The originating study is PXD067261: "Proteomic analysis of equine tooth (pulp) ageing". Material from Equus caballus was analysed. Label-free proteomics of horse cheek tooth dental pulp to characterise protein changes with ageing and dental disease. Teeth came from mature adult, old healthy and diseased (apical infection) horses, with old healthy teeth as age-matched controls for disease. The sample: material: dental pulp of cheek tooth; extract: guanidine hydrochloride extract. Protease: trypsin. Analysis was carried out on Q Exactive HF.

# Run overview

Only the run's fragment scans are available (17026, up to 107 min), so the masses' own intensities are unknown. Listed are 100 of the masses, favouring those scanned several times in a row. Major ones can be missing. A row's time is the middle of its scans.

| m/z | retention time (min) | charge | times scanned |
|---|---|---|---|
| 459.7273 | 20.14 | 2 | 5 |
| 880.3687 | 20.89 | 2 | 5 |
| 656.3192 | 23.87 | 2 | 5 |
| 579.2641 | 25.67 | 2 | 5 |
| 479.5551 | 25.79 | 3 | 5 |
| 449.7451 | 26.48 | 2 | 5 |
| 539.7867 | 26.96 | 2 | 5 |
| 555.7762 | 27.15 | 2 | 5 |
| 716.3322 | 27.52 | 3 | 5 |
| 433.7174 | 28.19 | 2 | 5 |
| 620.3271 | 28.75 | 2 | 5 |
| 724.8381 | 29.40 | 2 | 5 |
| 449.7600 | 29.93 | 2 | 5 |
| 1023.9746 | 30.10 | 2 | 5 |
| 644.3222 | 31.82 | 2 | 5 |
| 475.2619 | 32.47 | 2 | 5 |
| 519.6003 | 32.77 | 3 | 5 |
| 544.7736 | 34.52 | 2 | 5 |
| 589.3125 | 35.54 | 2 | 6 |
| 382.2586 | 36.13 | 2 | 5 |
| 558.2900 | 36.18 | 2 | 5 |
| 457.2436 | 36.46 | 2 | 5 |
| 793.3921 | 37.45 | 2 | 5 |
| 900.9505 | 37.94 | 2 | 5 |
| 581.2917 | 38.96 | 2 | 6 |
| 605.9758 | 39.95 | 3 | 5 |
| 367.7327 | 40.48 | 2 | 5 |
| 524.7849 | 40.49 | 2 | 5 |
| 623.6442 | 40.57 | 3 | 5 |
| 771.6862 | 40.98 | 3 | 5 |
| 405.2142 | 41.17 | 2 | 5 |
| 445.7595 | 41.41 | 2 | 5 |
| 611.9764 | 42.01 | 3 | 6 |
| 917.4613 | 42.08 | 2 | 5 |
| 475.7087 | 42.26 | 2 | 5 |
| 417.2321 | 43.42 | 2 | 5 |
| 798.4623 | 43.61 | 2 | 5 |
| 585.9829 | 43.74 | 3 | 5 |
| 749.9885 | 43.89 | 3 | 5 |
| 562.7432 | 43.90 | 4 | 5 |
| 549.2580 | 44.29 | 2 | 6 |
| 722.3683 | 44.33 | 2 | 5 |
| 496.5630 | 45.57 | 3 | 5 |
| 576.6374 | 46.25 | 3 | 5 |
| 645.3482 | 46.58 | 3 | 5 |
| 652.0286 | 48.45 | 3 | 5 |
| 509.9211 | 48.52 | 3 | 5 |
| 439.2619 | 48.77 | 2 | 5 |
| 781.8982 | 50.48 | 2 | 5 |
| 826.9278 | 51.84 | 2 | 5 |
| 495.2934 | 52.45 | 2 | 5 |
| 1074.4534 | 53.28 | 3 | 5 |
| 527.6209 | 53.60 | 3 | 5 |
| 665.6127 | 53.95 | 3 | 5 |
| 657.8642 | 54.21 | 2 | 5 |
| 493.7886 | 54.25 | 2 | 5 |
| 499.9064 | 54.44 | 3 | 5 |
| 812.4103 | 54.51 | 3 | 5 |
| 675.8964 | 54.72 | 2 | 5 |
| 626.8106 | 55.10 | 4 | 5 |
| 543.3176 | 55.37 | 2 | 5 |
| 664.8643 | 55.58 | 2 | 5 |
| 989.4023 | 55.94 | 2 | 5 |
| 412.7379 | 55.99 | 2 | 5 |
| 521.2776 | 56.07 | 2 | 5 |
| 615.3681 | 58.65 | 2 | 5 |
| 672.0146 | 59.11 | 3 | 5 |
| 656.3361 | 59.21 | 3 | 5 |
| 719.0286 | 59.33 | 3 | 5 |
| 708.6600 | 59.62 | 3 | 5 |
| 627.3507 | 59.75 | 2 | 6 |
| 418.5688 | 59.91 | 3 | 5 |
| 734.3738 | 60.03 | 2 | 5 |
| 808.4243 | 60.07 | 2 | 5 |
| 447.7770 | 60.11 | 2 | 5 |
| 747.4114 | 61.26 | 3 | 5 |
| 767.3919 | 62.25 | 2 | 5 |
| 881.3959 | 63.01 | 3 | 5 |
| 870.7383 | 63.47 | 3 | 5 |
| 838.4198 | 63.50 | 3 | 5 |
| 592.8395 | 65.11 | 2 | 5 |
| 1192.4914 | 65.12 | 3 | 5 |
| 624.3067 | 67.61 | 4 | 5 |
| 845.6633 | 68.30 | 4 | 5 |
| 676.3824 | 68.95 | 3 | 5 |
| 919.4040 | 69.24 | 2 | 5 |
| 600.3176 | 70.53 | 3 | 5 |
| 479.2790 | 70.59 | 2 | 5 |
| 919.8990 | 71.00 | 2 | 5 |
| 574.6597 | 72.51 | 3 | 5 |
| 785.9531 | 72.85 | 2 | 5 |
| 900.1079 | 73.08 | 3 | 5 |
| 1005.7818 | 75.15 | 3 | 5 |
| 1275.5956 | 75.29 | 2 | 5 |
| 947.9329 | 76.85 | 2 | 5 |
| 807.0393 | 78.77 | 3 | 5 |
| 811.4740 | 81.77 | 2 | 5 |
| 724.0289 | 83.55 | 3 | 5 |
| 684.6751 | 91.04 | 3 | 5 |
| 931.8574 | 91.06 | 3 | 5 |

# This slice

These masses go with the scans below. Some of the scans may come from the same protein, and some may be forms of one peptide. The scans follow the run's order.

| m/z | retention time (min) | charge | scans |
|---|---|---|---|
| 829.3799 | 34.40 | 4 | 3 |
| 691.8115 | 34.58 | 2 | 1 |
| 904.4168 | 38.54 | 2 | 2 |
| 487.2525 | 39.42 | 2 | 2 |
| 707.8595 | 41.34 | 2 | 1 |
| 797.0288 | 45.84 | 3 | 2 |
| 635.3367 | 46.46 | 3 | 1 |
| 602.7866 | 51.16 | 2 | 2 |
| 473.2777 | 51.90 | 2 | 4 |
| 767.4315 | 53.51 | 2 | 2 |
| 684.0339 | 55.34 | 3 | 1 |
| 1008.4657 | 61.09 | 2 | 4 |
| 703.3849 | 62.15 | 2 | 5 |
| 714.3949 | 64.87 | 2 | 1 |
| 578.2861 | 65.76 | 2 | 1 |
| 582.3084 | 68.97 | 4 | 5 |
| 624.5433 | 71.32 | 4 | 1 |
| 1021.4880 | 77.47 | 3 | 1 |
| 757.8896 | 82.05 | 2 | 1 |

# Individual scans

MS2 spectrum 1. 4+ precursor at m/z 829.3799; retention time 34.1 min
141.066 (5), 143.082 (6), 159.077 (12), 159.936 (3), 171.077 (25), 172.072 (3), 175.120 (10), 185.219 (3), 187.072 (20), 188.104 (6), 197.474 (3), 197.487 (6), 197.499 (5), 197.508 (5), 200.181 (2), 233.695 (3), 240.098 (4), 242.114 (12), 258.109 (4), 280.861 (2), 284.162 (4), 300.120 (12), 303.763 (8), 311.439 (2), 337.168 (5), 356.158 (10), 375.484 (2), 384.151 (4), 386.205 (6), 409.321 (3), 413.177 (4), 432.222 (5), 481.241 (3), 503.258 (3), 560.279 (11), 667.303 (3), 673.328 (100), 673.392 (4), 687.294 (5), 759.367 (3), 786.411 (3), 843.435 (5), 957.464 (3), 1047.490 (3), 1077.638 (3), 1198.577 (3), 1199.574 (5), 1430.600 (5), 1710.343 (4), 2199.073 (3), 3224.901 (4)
Ions assigned: 141.07 b2-H2O | 159.08 b2 | 175.12 y1 | 188.10 a3 | 240.10 int(EAG-H2O) | 258.11 int(EAG) | 337.17 y7++ | 673.33 y7 | 786.41 y8 | 843.44 y9
Match: TGGHC[Carbamidomethyl]WSSAESWLPDRC[Carbamidomethyl]LC[Carbamidomethyl]PLGLPEAGGSR via the M+1 peak (prob. 60%)
From: TNF receptor superfamily member 18 (TNFRSF18, F6WCV5), if the peptide is right

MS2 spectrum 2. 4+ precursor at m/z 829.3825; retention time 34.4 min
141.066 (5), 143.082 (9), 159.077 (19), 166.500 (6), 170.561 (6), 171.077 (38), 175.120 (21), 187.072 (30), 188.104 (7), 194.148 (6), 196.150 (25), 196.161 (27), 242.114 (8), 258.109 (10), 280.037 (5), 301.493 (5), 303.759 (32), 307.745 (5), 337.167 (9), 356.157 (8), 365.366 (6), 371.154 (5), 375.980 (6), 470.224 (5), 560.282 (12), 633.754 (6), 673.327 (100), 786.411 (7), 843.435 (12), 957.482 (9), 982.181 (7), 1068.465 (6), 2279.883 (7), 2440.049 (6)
Ions assigned: 141.07 b2-H2O | 159.08 b2 | 175.12 y1 | 188.10 a3 | 258.11 int(EAG) | 337.17 y7++ | 673.33 y7 | 786.41 y8 | 843.44 y9
Match: TGGHC[Carbamidomethyl]WSSAESWLPDRC[Carbamidomethyl]LC[Carbamidomethyl]PLGLPEAGGSR via the M+1 peak (prob. 60%)
From: TNF receptor superfamily member 18 (TNFRSF18, F6WCV5), if the peptide is right

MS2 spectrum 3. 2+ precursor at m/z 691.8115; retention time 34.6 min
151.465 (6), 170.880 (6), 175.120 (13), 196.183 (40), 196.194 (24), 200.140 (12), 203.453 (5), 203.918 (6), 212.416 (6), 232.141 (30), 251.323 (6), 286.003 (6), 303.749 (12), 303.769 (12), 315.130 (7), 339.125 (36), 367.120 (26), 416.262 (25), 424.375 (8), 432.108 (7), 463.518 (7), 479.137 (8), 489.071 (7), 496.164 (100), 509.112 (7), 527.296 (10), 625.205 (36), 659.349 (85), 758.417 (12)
Ions assigned: 175.12 y1 | 232.14 y2 | 315.13 int(GGEA) | 339.13 a3 | 367.12 b3 | 416.26 y4 | 479.14 b4-NH3 | 496.16 b4 | 527.30 y5-H2O | 625.21 b5 | 659.35 y7 | 758.42 y8
Match: VNEEEVGGEALGR plus an aluminium ion in place of three protons (+23.958 Da), site not determined (prob. 90%)
From: Hemoglobin subunit beta (HBB, P02062) (or a close relative)

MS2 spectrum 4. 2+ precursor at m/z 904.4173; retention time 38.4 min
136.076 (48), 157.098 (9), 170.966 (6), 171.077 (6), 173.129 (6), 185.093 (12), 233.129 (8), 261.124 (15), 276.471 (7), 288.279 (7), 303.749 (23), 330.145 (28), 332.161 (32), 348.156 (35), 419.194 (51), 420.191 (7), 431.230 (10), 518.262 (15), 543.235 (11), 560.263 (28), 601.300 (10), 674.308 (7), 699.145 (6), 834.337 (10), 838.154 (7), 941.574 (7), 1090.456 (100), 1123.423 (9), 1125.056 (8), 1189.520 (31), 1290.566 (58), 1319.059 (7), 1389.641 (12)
Ions assigned: 136.08 imm(Y) | 157.10 a2 | 185.09 b2 | 233.13 int(PY-CO) | 261.12 int(PY) | 330.15 b3-H2O | 332.16 int(PYA) | 348.16 b3 | 419.19 b4 | 431.23 int(PYAV) | 518.26 b5 | 543.24 y5-NH3 | 560.26 y5 | 601.30 b6-H2O | 674.31 y6 | 834.34 y7 | 1090.46 y10 | 1189.52 y11 | 1290.57 y12 | 1389.64 y13
Match: SPYAVTVGQAC[Carbamidomethyl]NPGAC[Carbamidomethyl]R (prob. 99%)
From: Filamin A (FLNA, F7BH02)

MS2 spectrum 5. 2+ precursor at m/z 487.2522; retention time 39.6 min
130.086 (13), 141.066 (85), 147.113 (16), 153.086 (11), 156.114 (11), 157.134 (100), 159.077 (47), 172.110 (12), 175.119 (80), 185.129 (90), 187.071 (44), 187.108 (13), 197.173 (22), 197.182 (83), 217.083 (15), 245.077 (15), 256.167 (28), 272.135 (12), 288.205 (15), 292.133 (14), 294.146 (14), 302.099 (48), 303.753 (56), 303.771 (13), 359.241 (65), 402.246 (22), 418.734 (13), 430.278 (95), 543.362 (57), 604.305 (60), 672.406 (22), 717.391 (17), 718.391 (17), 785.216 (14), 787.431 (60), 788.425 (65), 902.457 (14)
Ions assigned: 159.08 a2 | 175.12 y1 | 187.07 b2 | 288.21 y2 | 302.10 b3 | 359.24 y3 | 430.28 y4 | 543.36 y5 | 672.41 y6 | 787.43 y7 | 902.46 y8
Match: ADDELAALR (prob. 99%)
From: Nestin (NES, F6YXF3)
Likely also present: ALAISDLNR (2+, m/z 486.78): 185.13 b2 | 256.17 b3 | 402.25 y3 | 604.31 y5 | 717.39 y6 | 788.43 y7

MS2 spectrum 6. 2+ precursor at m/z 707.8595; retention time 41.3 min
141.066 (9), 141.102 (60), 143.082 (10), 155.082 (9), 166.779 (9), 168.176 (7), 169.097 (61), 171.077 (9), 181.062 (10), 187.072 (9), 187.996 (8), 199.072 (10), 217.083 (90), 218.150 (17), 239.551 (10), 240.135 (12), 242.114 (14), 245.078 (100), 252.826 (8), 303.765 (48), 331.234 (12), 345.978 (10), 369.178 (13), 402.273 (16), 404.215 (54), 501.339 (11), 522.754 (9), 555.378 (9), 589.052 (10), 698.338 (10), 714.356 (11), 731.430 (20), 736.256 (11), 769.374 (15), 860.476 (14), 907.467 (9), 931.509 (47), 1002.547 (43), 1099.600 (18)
Ions assigned: 141.10 int(AP-CO) | 143.08 int(AA) | 169.10 int(AP) | 217.08 a2 | 218.15 y2 | 240.14 int(APA) | 245.08 b2 | 331.23 y3 | 369.18 int(EAPA) | 402.27 y4 | 501.34 y5 | 731.43 y7 | 860.48 y8 | 931.51 y9 | 1002.55 y10 | 1099.60 y11
Match: DEAPAAETEVALAK (prob. 99%)
From: Microtubule-associated protein (MAP4, A0A3Q2LJQ0)

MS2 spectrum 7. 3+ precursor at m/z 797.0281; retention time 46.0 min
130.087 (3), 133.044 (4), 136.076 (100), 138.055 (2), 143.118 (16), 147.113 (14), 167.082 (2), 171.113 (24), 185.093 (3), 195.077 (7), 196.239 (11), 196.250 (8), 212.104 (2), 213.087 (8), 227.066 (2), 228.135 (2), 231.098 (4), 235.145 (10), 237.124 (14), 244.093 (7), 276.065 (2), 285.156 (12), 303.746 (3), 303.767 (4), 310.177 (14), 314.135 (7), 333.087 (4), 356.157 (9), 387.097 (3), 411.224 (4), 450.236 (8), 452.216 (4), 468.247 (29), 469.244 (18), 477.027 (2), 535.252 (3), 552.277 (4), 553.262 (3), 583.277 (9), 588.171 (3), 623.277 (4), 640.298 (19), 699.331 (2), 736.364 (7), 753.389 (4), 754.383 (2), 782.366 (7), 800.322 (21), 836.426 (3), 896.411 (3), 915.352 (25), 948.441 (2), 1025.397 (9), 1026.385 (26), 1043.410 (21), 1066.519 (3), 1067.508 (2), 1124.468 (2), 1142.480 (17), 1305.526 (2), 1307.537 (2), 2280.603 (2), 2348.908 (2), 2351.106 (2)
Ions assigned: 130.09 y1-NH3 | 133.04 imm(C(cam)) | 136.08 imm(Y) | 143.12 a2 | 147.11 y1 | 167.08 int(PS-H2O) | 171.11 b2 | 185.09 int(PS) | 212.10 int(NP) | 213.09 int(TE-H2O) | 228.14 int(NL) | 231.10 int(TE) | 244.09 int(QD) | 276.07 int(DC[Carbamidomethyl]) | 285.16 b3 | 310.18 y2 | 333.09 int(DC[Carbamidomethyl]G) | 356.16 int(NPSG) | 411.22 y3 | 450.24 y4-H2O | 452.22 b5-NH3 | 468.25 y4 | 469.24 b5 | 583.28 y5 | 623.28 b7-NH3 | 736.36 b8-NH3 | 753.39 b8 | 800.32 y7 | 836.43 b9-H2O | 915.35 y8 | 1025.40 y9-H2O | 1026.39 y9-NH3 | 1043.41 y9 | 1066.52 b11-H2O | 1067.51 b11-NH3 | 1124.47 y10-H2O | 1142.48 y10
Match: VANPSGNLTETYVQDC[Carbamidomethyl]GDGTYK (prob. 99%)
From: Filamin A (FLNA, F7BH02)

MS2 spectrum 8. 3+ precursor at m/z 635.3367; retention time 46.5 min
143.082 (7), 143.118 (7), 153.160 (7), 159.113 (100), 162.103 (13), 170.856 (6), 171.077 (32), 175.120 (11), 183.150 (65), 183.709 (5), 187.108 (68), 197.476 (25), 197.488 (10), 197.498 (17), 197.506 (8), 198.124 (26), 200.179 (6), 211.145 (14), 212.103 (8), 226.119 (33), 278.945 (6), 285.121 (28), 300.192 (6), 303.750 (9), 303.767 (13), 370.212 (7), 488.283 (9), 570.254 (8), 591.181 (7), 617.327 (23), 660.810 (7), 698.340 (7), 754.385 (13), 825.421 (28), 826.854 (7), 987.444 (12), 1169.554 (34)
Ions assigned: 159.11 a2 | 175.12 y1 | 183.15 int(LP-CO) | 187.11 b2 | 198.12 int(PQ-CO) | 211.15 int(LP) | 226.12 int(PQ) | 300.19 b3 | 488.28 y4 | 570.25 int(PQTQD) | 617.33 y5 | 754.39 y6 | 825.42 y7 | 1169.55 y10
Match: SVLPIPQTQDAHEEALR (prob. 99%)
From: Protein 4.2 (EPB42, F6ZDW1)

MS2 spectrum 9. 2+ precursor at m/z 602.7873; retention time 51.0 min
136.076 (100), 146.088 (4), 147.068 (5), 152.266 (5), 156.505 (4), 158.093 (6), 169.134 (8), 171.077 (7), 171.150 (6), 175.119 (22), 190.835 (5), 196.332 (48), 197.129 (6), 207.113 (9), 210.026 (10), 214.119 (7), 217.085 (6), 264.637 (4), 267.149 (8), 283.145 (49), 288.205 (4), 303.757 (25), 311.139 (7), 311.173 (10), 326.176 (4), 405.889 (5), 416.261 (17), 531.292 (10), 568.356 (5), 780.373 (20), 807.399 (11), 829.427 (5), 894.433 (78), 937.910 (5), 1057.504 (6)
Ions assigned: 136.08 imm(Y) | 158.09 y1-NH3 | 175.12 y1 | 283.15 a2 | 288.21 y2 | 311.14 b2 | 416.26 y3 | 531.29 y4 | 807.40 y6 | 894.43 y7 | 1057.50 y8
Match: FYSFEDQLR (prob. 99%)
From: OCIA domain containing 2 (OCIAD2, A0A9L0RI58)

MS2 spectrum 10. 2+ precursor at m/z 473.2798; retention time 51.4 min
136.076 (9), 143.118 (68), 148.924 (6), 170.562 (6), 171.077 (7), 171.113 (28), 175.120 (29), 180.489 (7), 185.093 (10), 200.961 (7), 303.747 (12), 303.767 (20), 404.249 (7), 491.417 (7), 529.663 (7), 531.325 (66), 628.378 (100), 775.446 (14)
Ions assigned: none
Match: unknown

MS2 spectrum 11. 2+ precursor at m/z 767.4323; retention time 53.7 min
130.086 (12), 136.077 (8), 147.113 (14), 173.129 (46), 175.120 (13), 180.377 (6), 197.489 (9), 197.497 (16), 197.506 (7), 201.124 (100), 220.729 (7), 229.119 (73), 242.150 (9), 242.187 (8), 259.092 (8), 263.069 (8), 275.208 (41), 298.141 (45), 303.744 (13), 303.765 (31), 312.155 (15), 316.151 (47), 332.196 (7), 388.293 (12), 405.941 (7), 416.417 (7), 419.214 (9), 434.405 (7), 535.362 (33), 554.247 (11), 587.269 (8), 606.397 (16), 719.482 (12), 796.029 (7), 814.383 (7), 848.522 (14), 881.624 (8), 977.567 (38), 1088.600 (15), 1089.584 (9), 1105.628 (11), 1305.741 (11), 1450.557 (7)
Ions assigned: 130.09 y1-NH3 | 147.11 y1 | 201.12 a2 | 229.12 b2 | 242.15 int(LQ) | 242.19 int(LK) | 259.09 int(EE) | 275.21 y2 | 298.14 b3-H2O | 316.15 b3 | 332.20 int(IAF) | 388.29 y3 | 535.36 y4 | 606.40 y5 | 719.48 y6 | 848.52 y7 | 977.57 y8 | 1088.60 y9-NH3 | 1105.63 y9 | 1305.74 y11
Match: VESLQEEIAFLKK (prob. 99%)
From: Vimentin (VIM, F7B5C4)

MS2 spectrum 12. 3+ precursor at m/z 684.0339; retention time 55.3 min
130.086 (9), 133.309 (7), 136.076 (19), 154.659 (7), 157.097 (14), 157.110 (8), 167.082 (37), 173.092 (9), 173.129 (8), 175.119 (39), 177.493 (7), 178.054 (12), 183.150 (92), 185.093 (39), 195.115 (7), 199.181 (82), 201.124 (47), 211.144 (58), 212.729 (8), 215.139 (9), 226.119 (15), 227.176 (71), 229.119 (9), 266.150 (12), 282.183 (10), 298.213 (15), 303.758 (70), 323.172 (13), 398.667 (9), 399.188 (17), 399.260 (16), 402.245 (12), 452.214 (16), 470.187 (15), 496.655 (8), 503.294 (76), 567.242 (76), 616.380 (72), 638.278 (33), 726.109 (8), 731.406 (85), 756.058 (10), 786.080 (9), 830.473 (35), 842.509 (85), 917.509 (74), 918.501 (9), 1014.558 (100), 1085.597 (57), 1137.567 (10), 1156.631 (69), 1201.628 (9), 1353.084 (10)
Ions assigned: 157.10 int(PS-CO) | 157.11 y1-H2O | 167.08 int(PS-H2O) | 173.09 int(AT) | 175.12 y1 | 185.09 int(PS) | 195.12 int(PP) | 199.18 a2 | 201.12 int(N[Deamidated]I-CO) | 215.14 int(IT) | 226.12 int(PQ) | 227.18 b2 | 229.12 int(N[Deamidated]I) | 298.21 b3 | 323.17 int(PPQ) | 399.19 int(PSVN[Deamidated]) | 399.26 b4 | 402.25 y3 | 452.21 int(PPQE) | 470.19 int(PQED) | 503.29 y4 | 567.24 int(PPQED) | 616.38 y5 | 638.28 int(PPQEDA) | 731.41 y6 | 830.47 y7 | 917.51 y8 | 1014.56 y9 | 1085.60 y10
Match: ILATPPQEDAPSVN[Deamidated]ITNIR (prob. 99%)
From: Transketolase (TKT, A0A9L0SW60)

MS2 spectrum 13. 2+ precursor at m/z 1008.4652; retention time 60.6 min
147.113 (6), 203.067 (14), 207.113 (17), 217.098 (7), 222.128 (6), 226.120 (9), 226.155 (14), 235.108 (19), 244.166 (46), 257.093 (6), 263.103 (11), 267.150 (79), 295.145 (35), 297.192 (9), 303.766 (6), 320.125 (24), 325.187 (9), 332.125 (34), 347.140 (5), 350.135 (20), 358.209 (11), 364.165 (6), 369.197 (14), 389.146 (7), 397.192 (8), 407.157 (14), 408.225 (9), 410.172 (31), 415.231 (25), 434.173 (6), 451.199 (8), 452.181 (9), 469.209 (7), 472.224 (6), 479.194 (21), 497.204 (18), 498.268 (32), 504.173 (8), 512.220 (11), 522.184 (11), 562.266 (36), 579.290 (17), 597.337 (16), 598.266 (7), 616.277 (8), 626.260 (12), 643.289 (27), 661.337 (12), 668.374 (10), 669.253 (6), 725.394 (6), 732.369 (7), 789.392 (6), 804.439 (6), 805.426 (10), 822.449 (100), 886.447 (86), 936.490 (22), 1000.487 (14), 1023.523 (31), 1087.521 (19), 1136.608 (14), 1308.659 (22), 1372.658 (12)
Ions assigned: 147.11 y1 | 203.07 int(DS) | 207.11 int(SF-CO) | 217.10 int(SF-H2O) | 226.12 int(PGA) | 226.16 y2-H2O | 235.11 int(SF) | 244.17 y2 | 263.10 int(FD) | 267.15 a2 | 295.15 b2 | 320.13 int(FGD) | 325.19 int(PGAV) | 332.13 int(FDS-H2O) | 350.14 int(FDS) | 358.21 y3 | 407.16 int(DSFG) | 410.17 b3 | 415.23 y4 | 469.21 a4 | 472.22 int(PGAVM[Oxidation]) | 479.19 b4-H2O | 497.20 b4 | 498.27 y5-CH4SO | 562.27 y5 | 597.34 y6-CH4SO | 626.26 b5-H2O | 661.34 y6 | 668.37 y7-CH4SO | 725.39 y8-CH4SO | 732.37 y7 | 789.39 y8 | 822.45 y9-CH4SO | 886.45 y9 | 936.49 y10-CH4SO | 1000.49 y10 | 1023.52 y11-CH4SO | 1087.52 y11 | 1136.61 y12-CH4SO | 1308.66 y14-CH4SO | 1372.66 y14
Match: FFDSFGDLSNPGAVM[Oxidation]GNPK (prob. 99%)
From: Hemoglobin subunit beta (HBB, P02062) (or a close relative)

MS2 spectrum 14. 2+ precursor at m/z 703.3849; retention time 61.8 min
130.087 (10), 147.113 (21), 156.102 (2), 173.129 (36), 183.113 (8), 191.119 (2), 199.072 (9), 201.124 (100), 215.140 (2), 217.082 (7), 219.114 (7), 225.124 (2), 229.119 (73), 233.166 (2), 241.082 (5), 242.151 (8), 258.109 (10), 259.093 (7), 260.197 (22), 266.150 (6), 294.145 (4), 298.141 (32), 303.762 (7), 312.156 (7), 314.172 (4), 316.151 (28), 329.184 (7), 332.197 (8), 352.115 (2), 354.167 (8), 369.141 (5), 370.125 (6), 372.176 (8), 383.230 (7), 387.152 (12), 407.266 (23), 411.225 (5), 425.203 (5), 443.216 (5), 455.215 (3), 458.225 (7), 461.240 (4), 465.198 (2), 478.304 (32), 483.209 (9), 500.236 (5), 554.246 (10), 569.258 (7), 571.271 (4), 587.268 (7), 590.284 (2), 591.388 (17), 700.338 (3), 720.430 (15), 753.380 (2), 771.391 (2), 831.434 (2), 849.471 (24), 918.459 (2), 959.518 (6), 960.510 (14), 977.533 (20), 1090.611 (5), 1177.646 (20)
Against scan 11, the neutral mass is about 128.09 Da lighter. Recurring here: scan 11's b2, b3 and y1. Moved by the same mass: that scan's y3 to 260.20 (y2 here), y4 to 407.27 (y3 here), y5 to 478.30 (y4 here), y6 to 591.39 (y5 here), y7 to 720.43 (y6 here).
Ions assigned: 130.09 y1-NH3 | 147.11 y1 | 191.12 int(AF-CO) | 199.07 int(ES-H2O) | 201.12 a2 | 217.08 int(ES) | 219.11 int(AF) | 229.12 b2 | 241.08 int(EE-H2O) | 242.15 int(LQ) | 258.11 int(QE) | 259.09 int(EE) | 260.20 y2 | 298.14 b3-H2O | 314.17 int(EIA) | 316.15 b3 | 329.18 int(SLQ) | 332.20 int(IAF) | 354.17 int(EEI-H2O) | 369.14 int(QEE-H2O) | 372.18 int(EEI) | 387.15 int(QEE) | 407.27 y3 | 411.23 b4-H2O | 443.22 int(EEIA) | 458.23 int(ESLQ) | 461.24 int(EIAF) | 478.30 y4 | 500.24 int(LQEE) | 591.39 y5 | 720.43 y6 | 849.47 y7 | 959.52 y8-H2O | 960.51 y8-NH3 | 977.53 y8 | 1090.61 y9 | 1177.65 y10
Match: VESLQEEIAFLK (prob. 99%)
From: Vimentin (VIM, F7B5C4)

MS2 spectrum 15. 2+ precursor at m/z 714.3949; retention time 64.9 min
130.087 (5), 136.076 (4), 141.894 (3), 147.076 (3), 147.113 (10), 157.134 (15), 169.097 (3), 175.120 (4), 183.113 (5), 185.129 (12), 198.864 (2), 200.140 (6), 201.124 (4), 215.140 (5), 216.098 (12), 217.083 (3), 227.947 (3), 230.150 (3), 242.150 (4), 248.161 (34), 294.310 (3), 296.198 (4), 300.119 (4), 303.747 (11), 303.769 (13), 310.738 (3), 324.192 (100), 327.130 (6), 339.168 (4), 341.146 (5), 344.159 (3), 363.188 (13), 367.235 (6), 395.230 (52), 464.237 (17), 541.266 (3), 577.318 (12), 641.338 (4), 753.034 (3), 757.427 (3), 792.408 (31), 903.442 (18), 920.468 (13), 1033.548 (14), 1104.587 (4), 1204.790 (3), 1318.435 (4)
Ions assigned: 130.09 y1-NH3 | 147.11 y1 | 157.13 int(LA-CO) | 183.11 a2 | 185.13 int(LA) | 215.14 int(LT) | 216.10 int(QS) | 217.08 int(TD) | 230.15 y2-H2O | 242.15 int(LQ) | 248.16 y2 | 296.20 a3 | 324.19 b3 | 344.16 int(QSQ) | 363.19 y3 | 367.24 a4 | 395.23 b4 | 464.24 y4 | 577.32 y5 | 792.41 y7 | 903.44 y8-NH3 | 920.47 y8 | 1033.55 y9 | 1104.59 y10
Match: [Gln->pyro-Glu]-QVLALQSQLTDTK (prob. 99%)
From: Myosin-10 (MYH10, A0A9L0SC87)

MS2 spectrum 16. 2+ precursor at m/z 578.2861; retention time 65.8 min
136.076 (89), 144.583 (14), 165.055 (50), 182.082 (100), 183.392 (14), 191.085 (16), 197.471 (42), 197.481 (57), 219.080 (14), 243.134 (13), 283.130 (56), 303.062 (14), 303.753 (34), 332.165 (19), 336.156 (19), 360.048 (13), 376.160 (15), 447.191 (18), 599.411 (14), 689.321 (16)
Ions assigned: 136.08 imm(Y) | 182.08 y1 | 191.09 a2 | 219.08 b2 | 243.13 int(IE) | 283.13 y2 | 332.17 b3 | 336.16 y3-H2O | 447.19 b4 | 689.32 b6
Match: M[Oxidation]ALDIEIATY (prob. 99%)
From: Vimentin (VIM, F7B5C4)

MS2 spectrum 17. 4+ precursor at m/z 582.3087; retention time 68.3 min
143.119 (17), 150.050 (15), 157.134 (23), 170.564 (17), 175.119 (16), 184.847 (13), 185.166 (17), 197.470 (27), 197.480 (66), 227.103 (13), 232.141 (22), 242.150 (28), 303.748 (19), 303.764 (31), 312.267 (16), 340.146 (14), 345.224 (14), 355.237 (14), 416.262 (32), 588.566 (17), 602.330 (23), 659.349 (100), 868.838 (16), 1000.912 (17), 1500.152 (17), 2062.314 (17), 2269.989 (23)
Compared with scan 3, the neutral mass is about 943.60 Da heavier. Shared peaks include that scan's y1, y2, y4 and y7.
Ions assigned: 175.12 y1 | 232.14 y2 | 242.15 b3 | 345.22 y3 | 355.24 b4 | 416.26 y4 | 602.33 y6 | 659.35 y7
Match: AAVLALWDKVNEEEVGGEALGR (prob. 90%)
From: Hemoglobin subunit beta (HBB, P02062) (or a close relative)

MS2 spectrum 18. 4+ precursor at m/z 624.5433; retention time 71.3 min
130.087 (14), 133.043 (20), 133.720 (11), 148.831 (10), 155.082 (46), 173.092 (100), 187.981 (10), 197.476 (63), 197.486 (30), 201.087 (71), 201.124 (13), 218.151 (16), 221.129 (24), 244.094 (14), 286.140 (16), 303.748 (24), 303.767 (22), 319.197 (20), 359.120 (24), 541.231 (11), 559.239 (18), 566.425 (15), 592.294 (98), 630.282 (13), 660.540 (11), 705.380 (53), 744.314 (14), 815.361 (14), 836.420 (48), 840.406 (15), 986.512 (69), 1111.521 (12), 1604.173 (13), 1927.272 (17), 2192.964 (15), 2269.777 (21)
Ions assigned: none
Match: no reliable match

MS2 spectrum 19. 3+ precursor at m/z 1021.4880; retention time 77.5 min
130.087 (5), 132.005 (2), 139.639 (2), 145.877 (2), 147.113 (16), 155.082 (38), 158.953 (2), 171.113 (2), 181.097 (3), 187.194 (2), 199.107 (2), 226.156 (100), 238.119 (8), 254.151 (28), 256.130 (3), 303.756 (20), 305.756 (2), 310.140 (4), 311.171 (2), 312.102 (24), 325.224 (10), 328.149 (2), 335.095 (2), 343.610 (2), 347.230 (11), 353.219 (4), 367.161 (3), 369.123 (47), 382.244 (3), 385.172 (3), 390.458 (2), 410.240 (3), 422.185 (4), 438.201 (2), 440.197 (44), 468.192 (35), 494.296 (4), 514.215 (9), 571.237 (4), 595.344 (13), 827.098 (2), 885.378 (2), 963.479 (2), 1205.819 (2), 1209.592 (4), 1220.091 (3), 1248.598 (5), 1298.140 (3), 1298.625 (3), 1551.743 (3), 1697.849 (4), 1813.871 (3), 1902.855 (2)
Ions assigned: 130.09 y1-NH3 | 147.11 y1 | 238.12 int(GPT-H2O) | 254.15 int(PGV) | 256.13 int(GPT) | 310.14 int(PTE-H2O) | 312.10 b3 | 328.15 int(PTE) | 347.23 y3 | 353.22 int(PGVV) | 369.12 b4 | 385.17 int(GPTE) | 410.24 int(PGVVG) | 440.20 a5 | 468.19 b5 | 494.30 y4 | 514.22 int(PTEAD) | 595.34 y5 | 963.48 y16++ | 1209.59 y10 | 1220.09 y21++ | 1248.60 y22++ | 1298.14 y23++ | 1697.85 y14
Match: C[Pyro-carbamidomethyl]APGVVGPTEADIDFDIIRNDNDTFTVK (prob. 40%)
From: Filamin A (FLNA, F7BH02), if the peptide is right

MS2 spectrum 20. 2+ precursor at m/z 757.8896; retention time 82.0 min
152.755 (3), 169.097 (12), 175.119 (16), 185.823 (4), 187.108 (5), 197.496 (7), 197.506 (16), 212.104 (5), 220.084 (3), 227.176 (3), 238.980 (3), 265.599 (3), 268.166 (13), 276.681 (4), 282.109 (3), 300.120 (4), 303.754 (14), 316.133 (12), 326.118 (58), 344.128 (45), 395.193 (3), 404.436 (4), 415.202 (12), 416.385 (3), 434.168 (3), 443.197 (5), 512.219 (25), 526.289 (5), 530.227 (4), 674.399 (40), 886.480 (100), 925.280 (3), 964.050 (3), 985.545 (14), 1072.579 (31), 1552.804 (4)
Ions assigned: 169.10 int(VS-H2O) | 175.12 y1 | 187.11 int(VS) | 227.18 int(LL) | 282.11 int(PDS-H2O) | 300.12 int(PDS) | 316.13 a3 | 326.12 b3-H2O | 344.13 b3 | 415.20 a4 | 443.20 b4 | 512.22 b5-H2O | 526.29 int(PDSLL) | 530.23 b5 | 674.40 y5 | 886.48 y7 | 985.55 y8 | 1072.58 y9
Match: C[Pyro-carbamidomethyl]TVVSVPDSLLWR (prob. 70%)
From: Potassium channel tetramerization domain containing 12 (KCTD12, A0A5F5PZS2), if the peptide is right

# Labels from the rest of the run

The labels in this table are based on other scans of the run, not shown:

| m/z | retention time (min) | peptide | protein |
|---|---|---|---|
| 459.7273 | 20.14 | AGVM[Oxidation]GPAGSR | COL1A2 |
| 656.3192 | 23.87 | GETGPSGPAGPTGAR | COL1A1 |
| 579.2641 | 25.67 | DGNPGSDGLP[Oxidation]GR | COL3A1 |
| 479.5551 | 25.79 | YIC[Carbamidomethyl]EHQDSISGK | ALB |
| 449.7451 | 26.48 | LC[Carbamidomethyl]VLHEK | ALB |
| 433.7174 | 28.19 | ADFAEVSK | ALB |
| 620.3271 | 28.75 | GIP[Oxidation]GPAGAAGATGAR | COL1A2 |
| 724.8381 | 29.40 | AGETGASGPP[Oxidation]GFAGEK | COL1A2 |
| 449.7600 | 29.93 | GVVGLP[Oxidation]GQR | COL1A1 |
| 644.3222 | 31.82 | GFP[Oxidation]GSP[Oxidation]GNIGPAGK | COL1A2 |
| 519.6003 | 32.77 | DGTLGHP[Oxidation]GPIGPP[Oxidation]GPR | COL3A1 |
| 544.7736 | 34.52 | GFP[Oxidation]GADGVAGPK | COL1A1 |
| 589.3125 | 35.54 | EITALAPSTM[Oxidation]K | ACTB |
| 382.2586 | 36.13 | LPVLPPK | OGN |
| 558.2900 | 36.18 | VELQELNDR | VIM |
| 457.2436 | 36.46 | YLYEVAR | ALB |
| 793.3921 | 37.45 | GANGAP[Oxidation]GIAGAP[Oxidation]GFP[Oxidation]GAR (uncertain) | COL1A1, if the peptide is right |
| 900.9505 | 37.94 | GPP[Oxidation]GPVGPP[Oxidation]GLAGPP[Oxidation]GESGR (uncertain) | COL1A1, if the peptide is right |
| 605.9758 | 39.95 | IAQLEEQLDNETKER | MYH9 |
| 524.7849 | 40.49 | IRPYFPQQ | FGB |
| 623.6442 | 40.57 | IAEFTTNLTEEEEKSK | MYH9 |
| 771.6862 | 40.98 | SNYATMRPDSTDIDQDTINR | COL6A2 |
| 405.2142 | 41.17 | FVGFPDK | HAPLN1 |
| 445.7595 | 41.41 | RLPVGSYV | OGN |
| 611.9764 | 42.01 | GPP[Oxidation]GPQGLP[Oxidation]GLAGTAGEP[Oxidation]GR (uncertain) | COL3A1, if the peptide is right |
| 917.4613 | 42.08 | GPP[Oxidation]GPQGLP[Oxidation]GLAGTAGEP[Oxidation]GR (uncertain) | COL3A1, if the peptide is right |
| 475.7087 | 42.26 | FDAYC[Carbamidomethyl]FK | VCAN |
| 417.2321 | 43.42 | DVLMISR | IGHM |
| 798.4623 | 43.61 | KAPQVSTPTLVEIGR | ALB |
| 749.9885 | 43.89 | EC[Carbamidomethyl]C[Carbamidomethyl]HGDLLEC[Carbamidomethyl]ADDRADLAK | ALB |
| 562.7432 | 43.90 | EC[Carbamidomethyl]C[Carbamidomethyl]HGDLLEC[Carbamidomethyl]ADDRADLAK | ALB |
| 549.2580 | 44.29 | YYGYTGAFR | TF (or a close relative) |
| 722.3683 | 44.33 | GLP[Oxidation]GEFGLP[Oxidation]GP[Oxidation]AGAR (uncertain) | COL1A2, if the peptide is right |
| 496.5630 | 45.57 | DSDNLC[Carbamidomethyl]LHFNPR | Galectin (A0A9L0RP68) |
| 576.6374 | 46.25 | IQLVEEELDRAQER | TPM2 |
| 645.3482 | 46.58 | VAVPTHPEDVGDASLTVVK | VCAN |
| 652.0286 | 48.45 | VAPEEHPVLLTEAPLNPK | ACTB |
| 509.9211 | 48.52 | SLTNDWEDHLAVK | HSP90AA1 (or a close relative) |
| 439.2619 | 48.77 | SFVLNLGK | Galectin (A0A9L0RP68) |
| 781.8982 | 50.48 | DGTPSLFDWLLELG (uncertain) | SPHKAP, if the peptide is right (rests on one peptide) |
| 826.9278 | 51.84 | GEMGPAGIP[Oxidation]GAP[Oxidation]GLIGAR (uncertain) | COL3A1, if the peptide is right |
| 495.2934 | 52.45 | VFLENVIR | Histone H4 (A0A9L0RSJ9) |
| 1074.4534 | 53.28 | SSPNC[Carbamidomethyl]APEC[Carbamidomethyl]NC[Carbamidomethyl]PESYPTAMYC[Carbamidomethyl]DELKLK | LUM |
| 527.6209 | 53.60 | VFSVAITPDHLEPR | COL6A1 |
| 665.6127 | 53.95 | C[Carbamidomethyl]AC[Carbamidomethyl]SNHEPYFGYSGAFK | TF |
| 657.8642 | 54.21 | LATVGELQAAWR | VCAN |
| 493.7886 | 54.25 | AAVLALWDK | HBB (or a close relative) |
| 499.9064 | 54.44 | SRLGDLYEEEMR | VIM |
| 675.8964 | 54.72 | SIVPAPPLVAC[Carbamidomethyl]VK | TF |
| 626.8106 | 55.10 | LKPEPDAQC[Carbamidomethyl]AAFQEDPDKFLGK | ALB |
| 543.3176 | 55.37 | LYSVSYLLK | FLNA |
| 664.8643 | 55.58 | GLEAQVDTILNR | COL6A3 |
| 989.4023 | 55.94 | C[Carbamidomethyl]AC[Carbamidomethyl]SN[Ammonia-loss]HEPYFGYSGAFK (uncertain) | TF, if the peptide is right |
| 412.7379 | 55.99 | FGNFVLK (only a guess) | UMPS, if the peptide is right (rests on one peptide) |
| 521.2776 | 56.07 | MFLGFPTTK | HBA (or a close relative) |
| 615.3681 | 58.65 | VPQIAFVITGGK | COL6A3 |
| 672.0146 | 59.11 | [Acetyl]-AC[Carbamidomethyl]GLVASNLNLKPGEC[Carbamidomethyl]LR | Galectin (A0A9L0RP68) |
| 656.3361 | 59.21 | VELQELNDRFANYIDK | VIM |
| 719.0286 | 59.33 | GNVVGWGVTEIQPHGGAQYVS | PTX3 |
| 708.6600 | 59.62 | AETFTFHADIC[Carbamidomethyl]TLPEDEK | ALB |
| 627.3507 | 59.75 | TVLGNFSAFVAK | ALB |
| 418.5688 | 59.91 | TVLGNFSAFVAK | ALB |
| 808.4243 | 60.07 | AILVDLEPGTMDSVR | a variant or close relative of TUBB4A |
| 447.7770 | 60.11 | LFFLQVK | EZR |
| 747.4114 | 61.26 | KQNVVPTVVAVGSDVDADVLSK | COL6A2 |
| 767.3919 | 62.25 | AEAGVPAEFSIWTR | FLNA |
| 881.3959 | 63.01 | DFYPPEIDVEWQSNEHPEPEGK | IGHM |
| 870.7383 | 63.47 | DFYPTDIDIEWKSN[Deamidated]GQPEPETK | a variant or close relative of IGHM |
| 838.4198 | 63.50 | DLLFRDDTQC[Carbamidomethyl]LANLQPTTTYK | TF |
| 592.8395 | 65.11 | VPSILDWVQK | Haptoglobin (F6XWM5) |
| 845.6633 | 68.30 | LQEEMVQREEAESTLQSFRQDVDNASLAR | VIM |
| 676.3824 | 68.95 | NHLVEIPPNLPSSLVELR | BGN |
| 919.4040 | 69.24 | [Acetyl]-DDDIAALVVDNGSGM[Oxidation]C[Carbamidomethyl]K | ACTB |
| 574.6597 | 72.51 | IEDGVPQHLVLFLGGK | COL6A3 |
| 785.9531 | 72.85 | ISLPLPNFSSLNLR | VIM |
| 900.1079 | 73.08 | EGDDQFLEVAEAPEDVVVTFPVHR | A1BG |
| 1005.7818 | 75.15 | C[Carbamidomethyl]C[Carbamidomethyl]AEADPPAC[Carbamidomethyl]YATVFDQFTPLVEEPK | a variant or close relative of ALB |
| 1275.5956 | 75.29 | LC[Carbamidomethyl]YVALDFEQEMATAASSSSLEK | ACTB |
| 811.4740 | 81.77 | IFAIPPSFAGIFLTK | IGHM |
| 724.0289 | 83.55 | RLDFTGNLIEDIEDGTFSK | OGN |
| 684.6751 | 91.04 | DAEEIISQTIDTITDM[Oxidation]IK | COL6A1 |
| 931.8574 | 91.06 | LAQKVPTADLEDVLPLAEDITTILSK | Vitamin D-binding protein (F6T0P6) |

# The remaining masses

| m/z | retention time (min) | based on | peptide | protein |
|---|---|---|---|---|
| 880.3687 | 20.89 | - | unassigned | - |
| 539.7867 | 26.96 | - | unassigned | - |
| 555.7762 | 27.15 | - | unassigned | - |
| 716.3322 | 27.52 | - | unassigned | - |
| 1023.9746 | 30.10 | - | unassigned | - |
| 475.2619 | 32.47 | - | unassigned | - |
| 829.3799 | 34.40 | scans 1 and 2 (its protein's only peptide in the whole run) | TGGHC[Carbamidomethyl]WSSAESWLPDRC[Carbamidomethyl]LC[Carbamidomethyl]PLGLPEAGGSR via the M+1 peak (uncertain) | TNFRSF18, if the peptide is right (rests on one peptide) |
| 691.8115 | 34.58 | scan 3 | VNEEEVGGEALGR with an aluminium ion in place of three protons (+23.958 Da); the site is not settled | HBB (or a close relative) |
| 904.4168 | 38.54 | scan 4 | SPYAVTVGQAC[Carbamidomethyl]NPGAC[Carbamidomethyl]R | FLNA |
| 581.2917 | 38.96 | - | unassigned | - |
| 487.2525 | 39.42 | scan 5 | ADDELAALR | NES |
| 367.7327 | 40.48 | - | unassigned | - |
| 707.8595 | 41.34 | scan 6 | DEAPAAETEVALAK | MAP4 |
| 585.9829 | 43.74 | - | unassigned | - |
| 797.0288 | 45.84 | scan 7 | VANPSGNLTETYVQDC[Carbamidomethyl]GDGTYK | FLNA |
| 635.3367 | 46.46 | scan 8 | SVLPIPQTQDAHEEALR | EPB42 |
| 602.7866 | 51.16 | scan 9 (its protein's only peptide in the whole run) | FYSFEDQLR | OCIAD2 (rests on one peptide) |
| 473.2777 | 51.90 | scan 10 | unassigned | - |
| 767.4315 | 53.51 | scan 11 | VESLQEEIAFLKK | VIM |
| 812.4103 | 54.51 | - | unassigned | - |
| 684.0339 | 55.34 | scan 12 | ILATPPQEDAPSVN[Deamidated]ITNIR | TKT |
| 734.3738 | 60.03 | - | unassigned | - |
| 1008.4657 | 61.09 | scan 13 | FFDSFGDLSNPGAVM[Oxidation]GNPK | HBB (or a close relative) |
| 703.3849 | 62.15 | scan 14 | VESLQEEIAFLK | VIM |
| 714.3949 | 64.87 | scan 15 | [Gln->pyro-Glu]-QVLALQSQLTDTK | MYH10 |
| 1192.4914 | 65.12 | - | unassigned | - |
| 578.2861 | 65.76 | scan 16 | M[Oxidation]ALDIEIATY | VIM |
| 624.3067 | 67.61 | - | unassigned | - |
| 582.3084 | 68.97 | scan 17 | AAVLALWDKVNEEEVGGEALGR | HBB (or a close relative) |
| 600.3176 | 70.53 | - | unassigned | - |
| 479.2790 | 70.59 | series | probably an ethoxylated polymer, in a series 44.026 Da apart in neutral mass | - |
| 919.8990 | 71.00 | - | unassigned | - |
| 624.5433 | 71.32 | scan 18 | unassigned | - |
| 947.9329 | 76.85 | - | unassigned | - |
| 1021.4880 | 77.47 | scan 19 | C[Pyro-carbamidomethyl]APGVVGPTEADIDFDIIRNDNDTFTVK (only a guess) | FLNA, if the peptide is right |
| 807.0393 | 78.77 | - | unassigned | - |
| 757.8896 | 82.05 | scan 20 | C[Pyro-carbamidomethyl]TVVSVPDSLLWR (uncertain) | KCTD12, if the peptide is right |

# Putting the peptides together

- Scans 3, 13 and 17: 3 peptides of Hemoglobin subunit beta (HBB, P02062). These scans cover residues 9-30 and 41-59 of its 146 residues.
- Scans 4 and 7: 2 peptides of Filamin A (FLNA, F7BH02). These scans cover residues 468-484 and 1297-1318 of its 2647 residues. Scan 19 may belong here too.
- Scans 11, 14 and 16: 3 peptides of Vimentin (VIM, F7B5C4). These scans cover residues 224-236 and 391-400 of its 471 residues.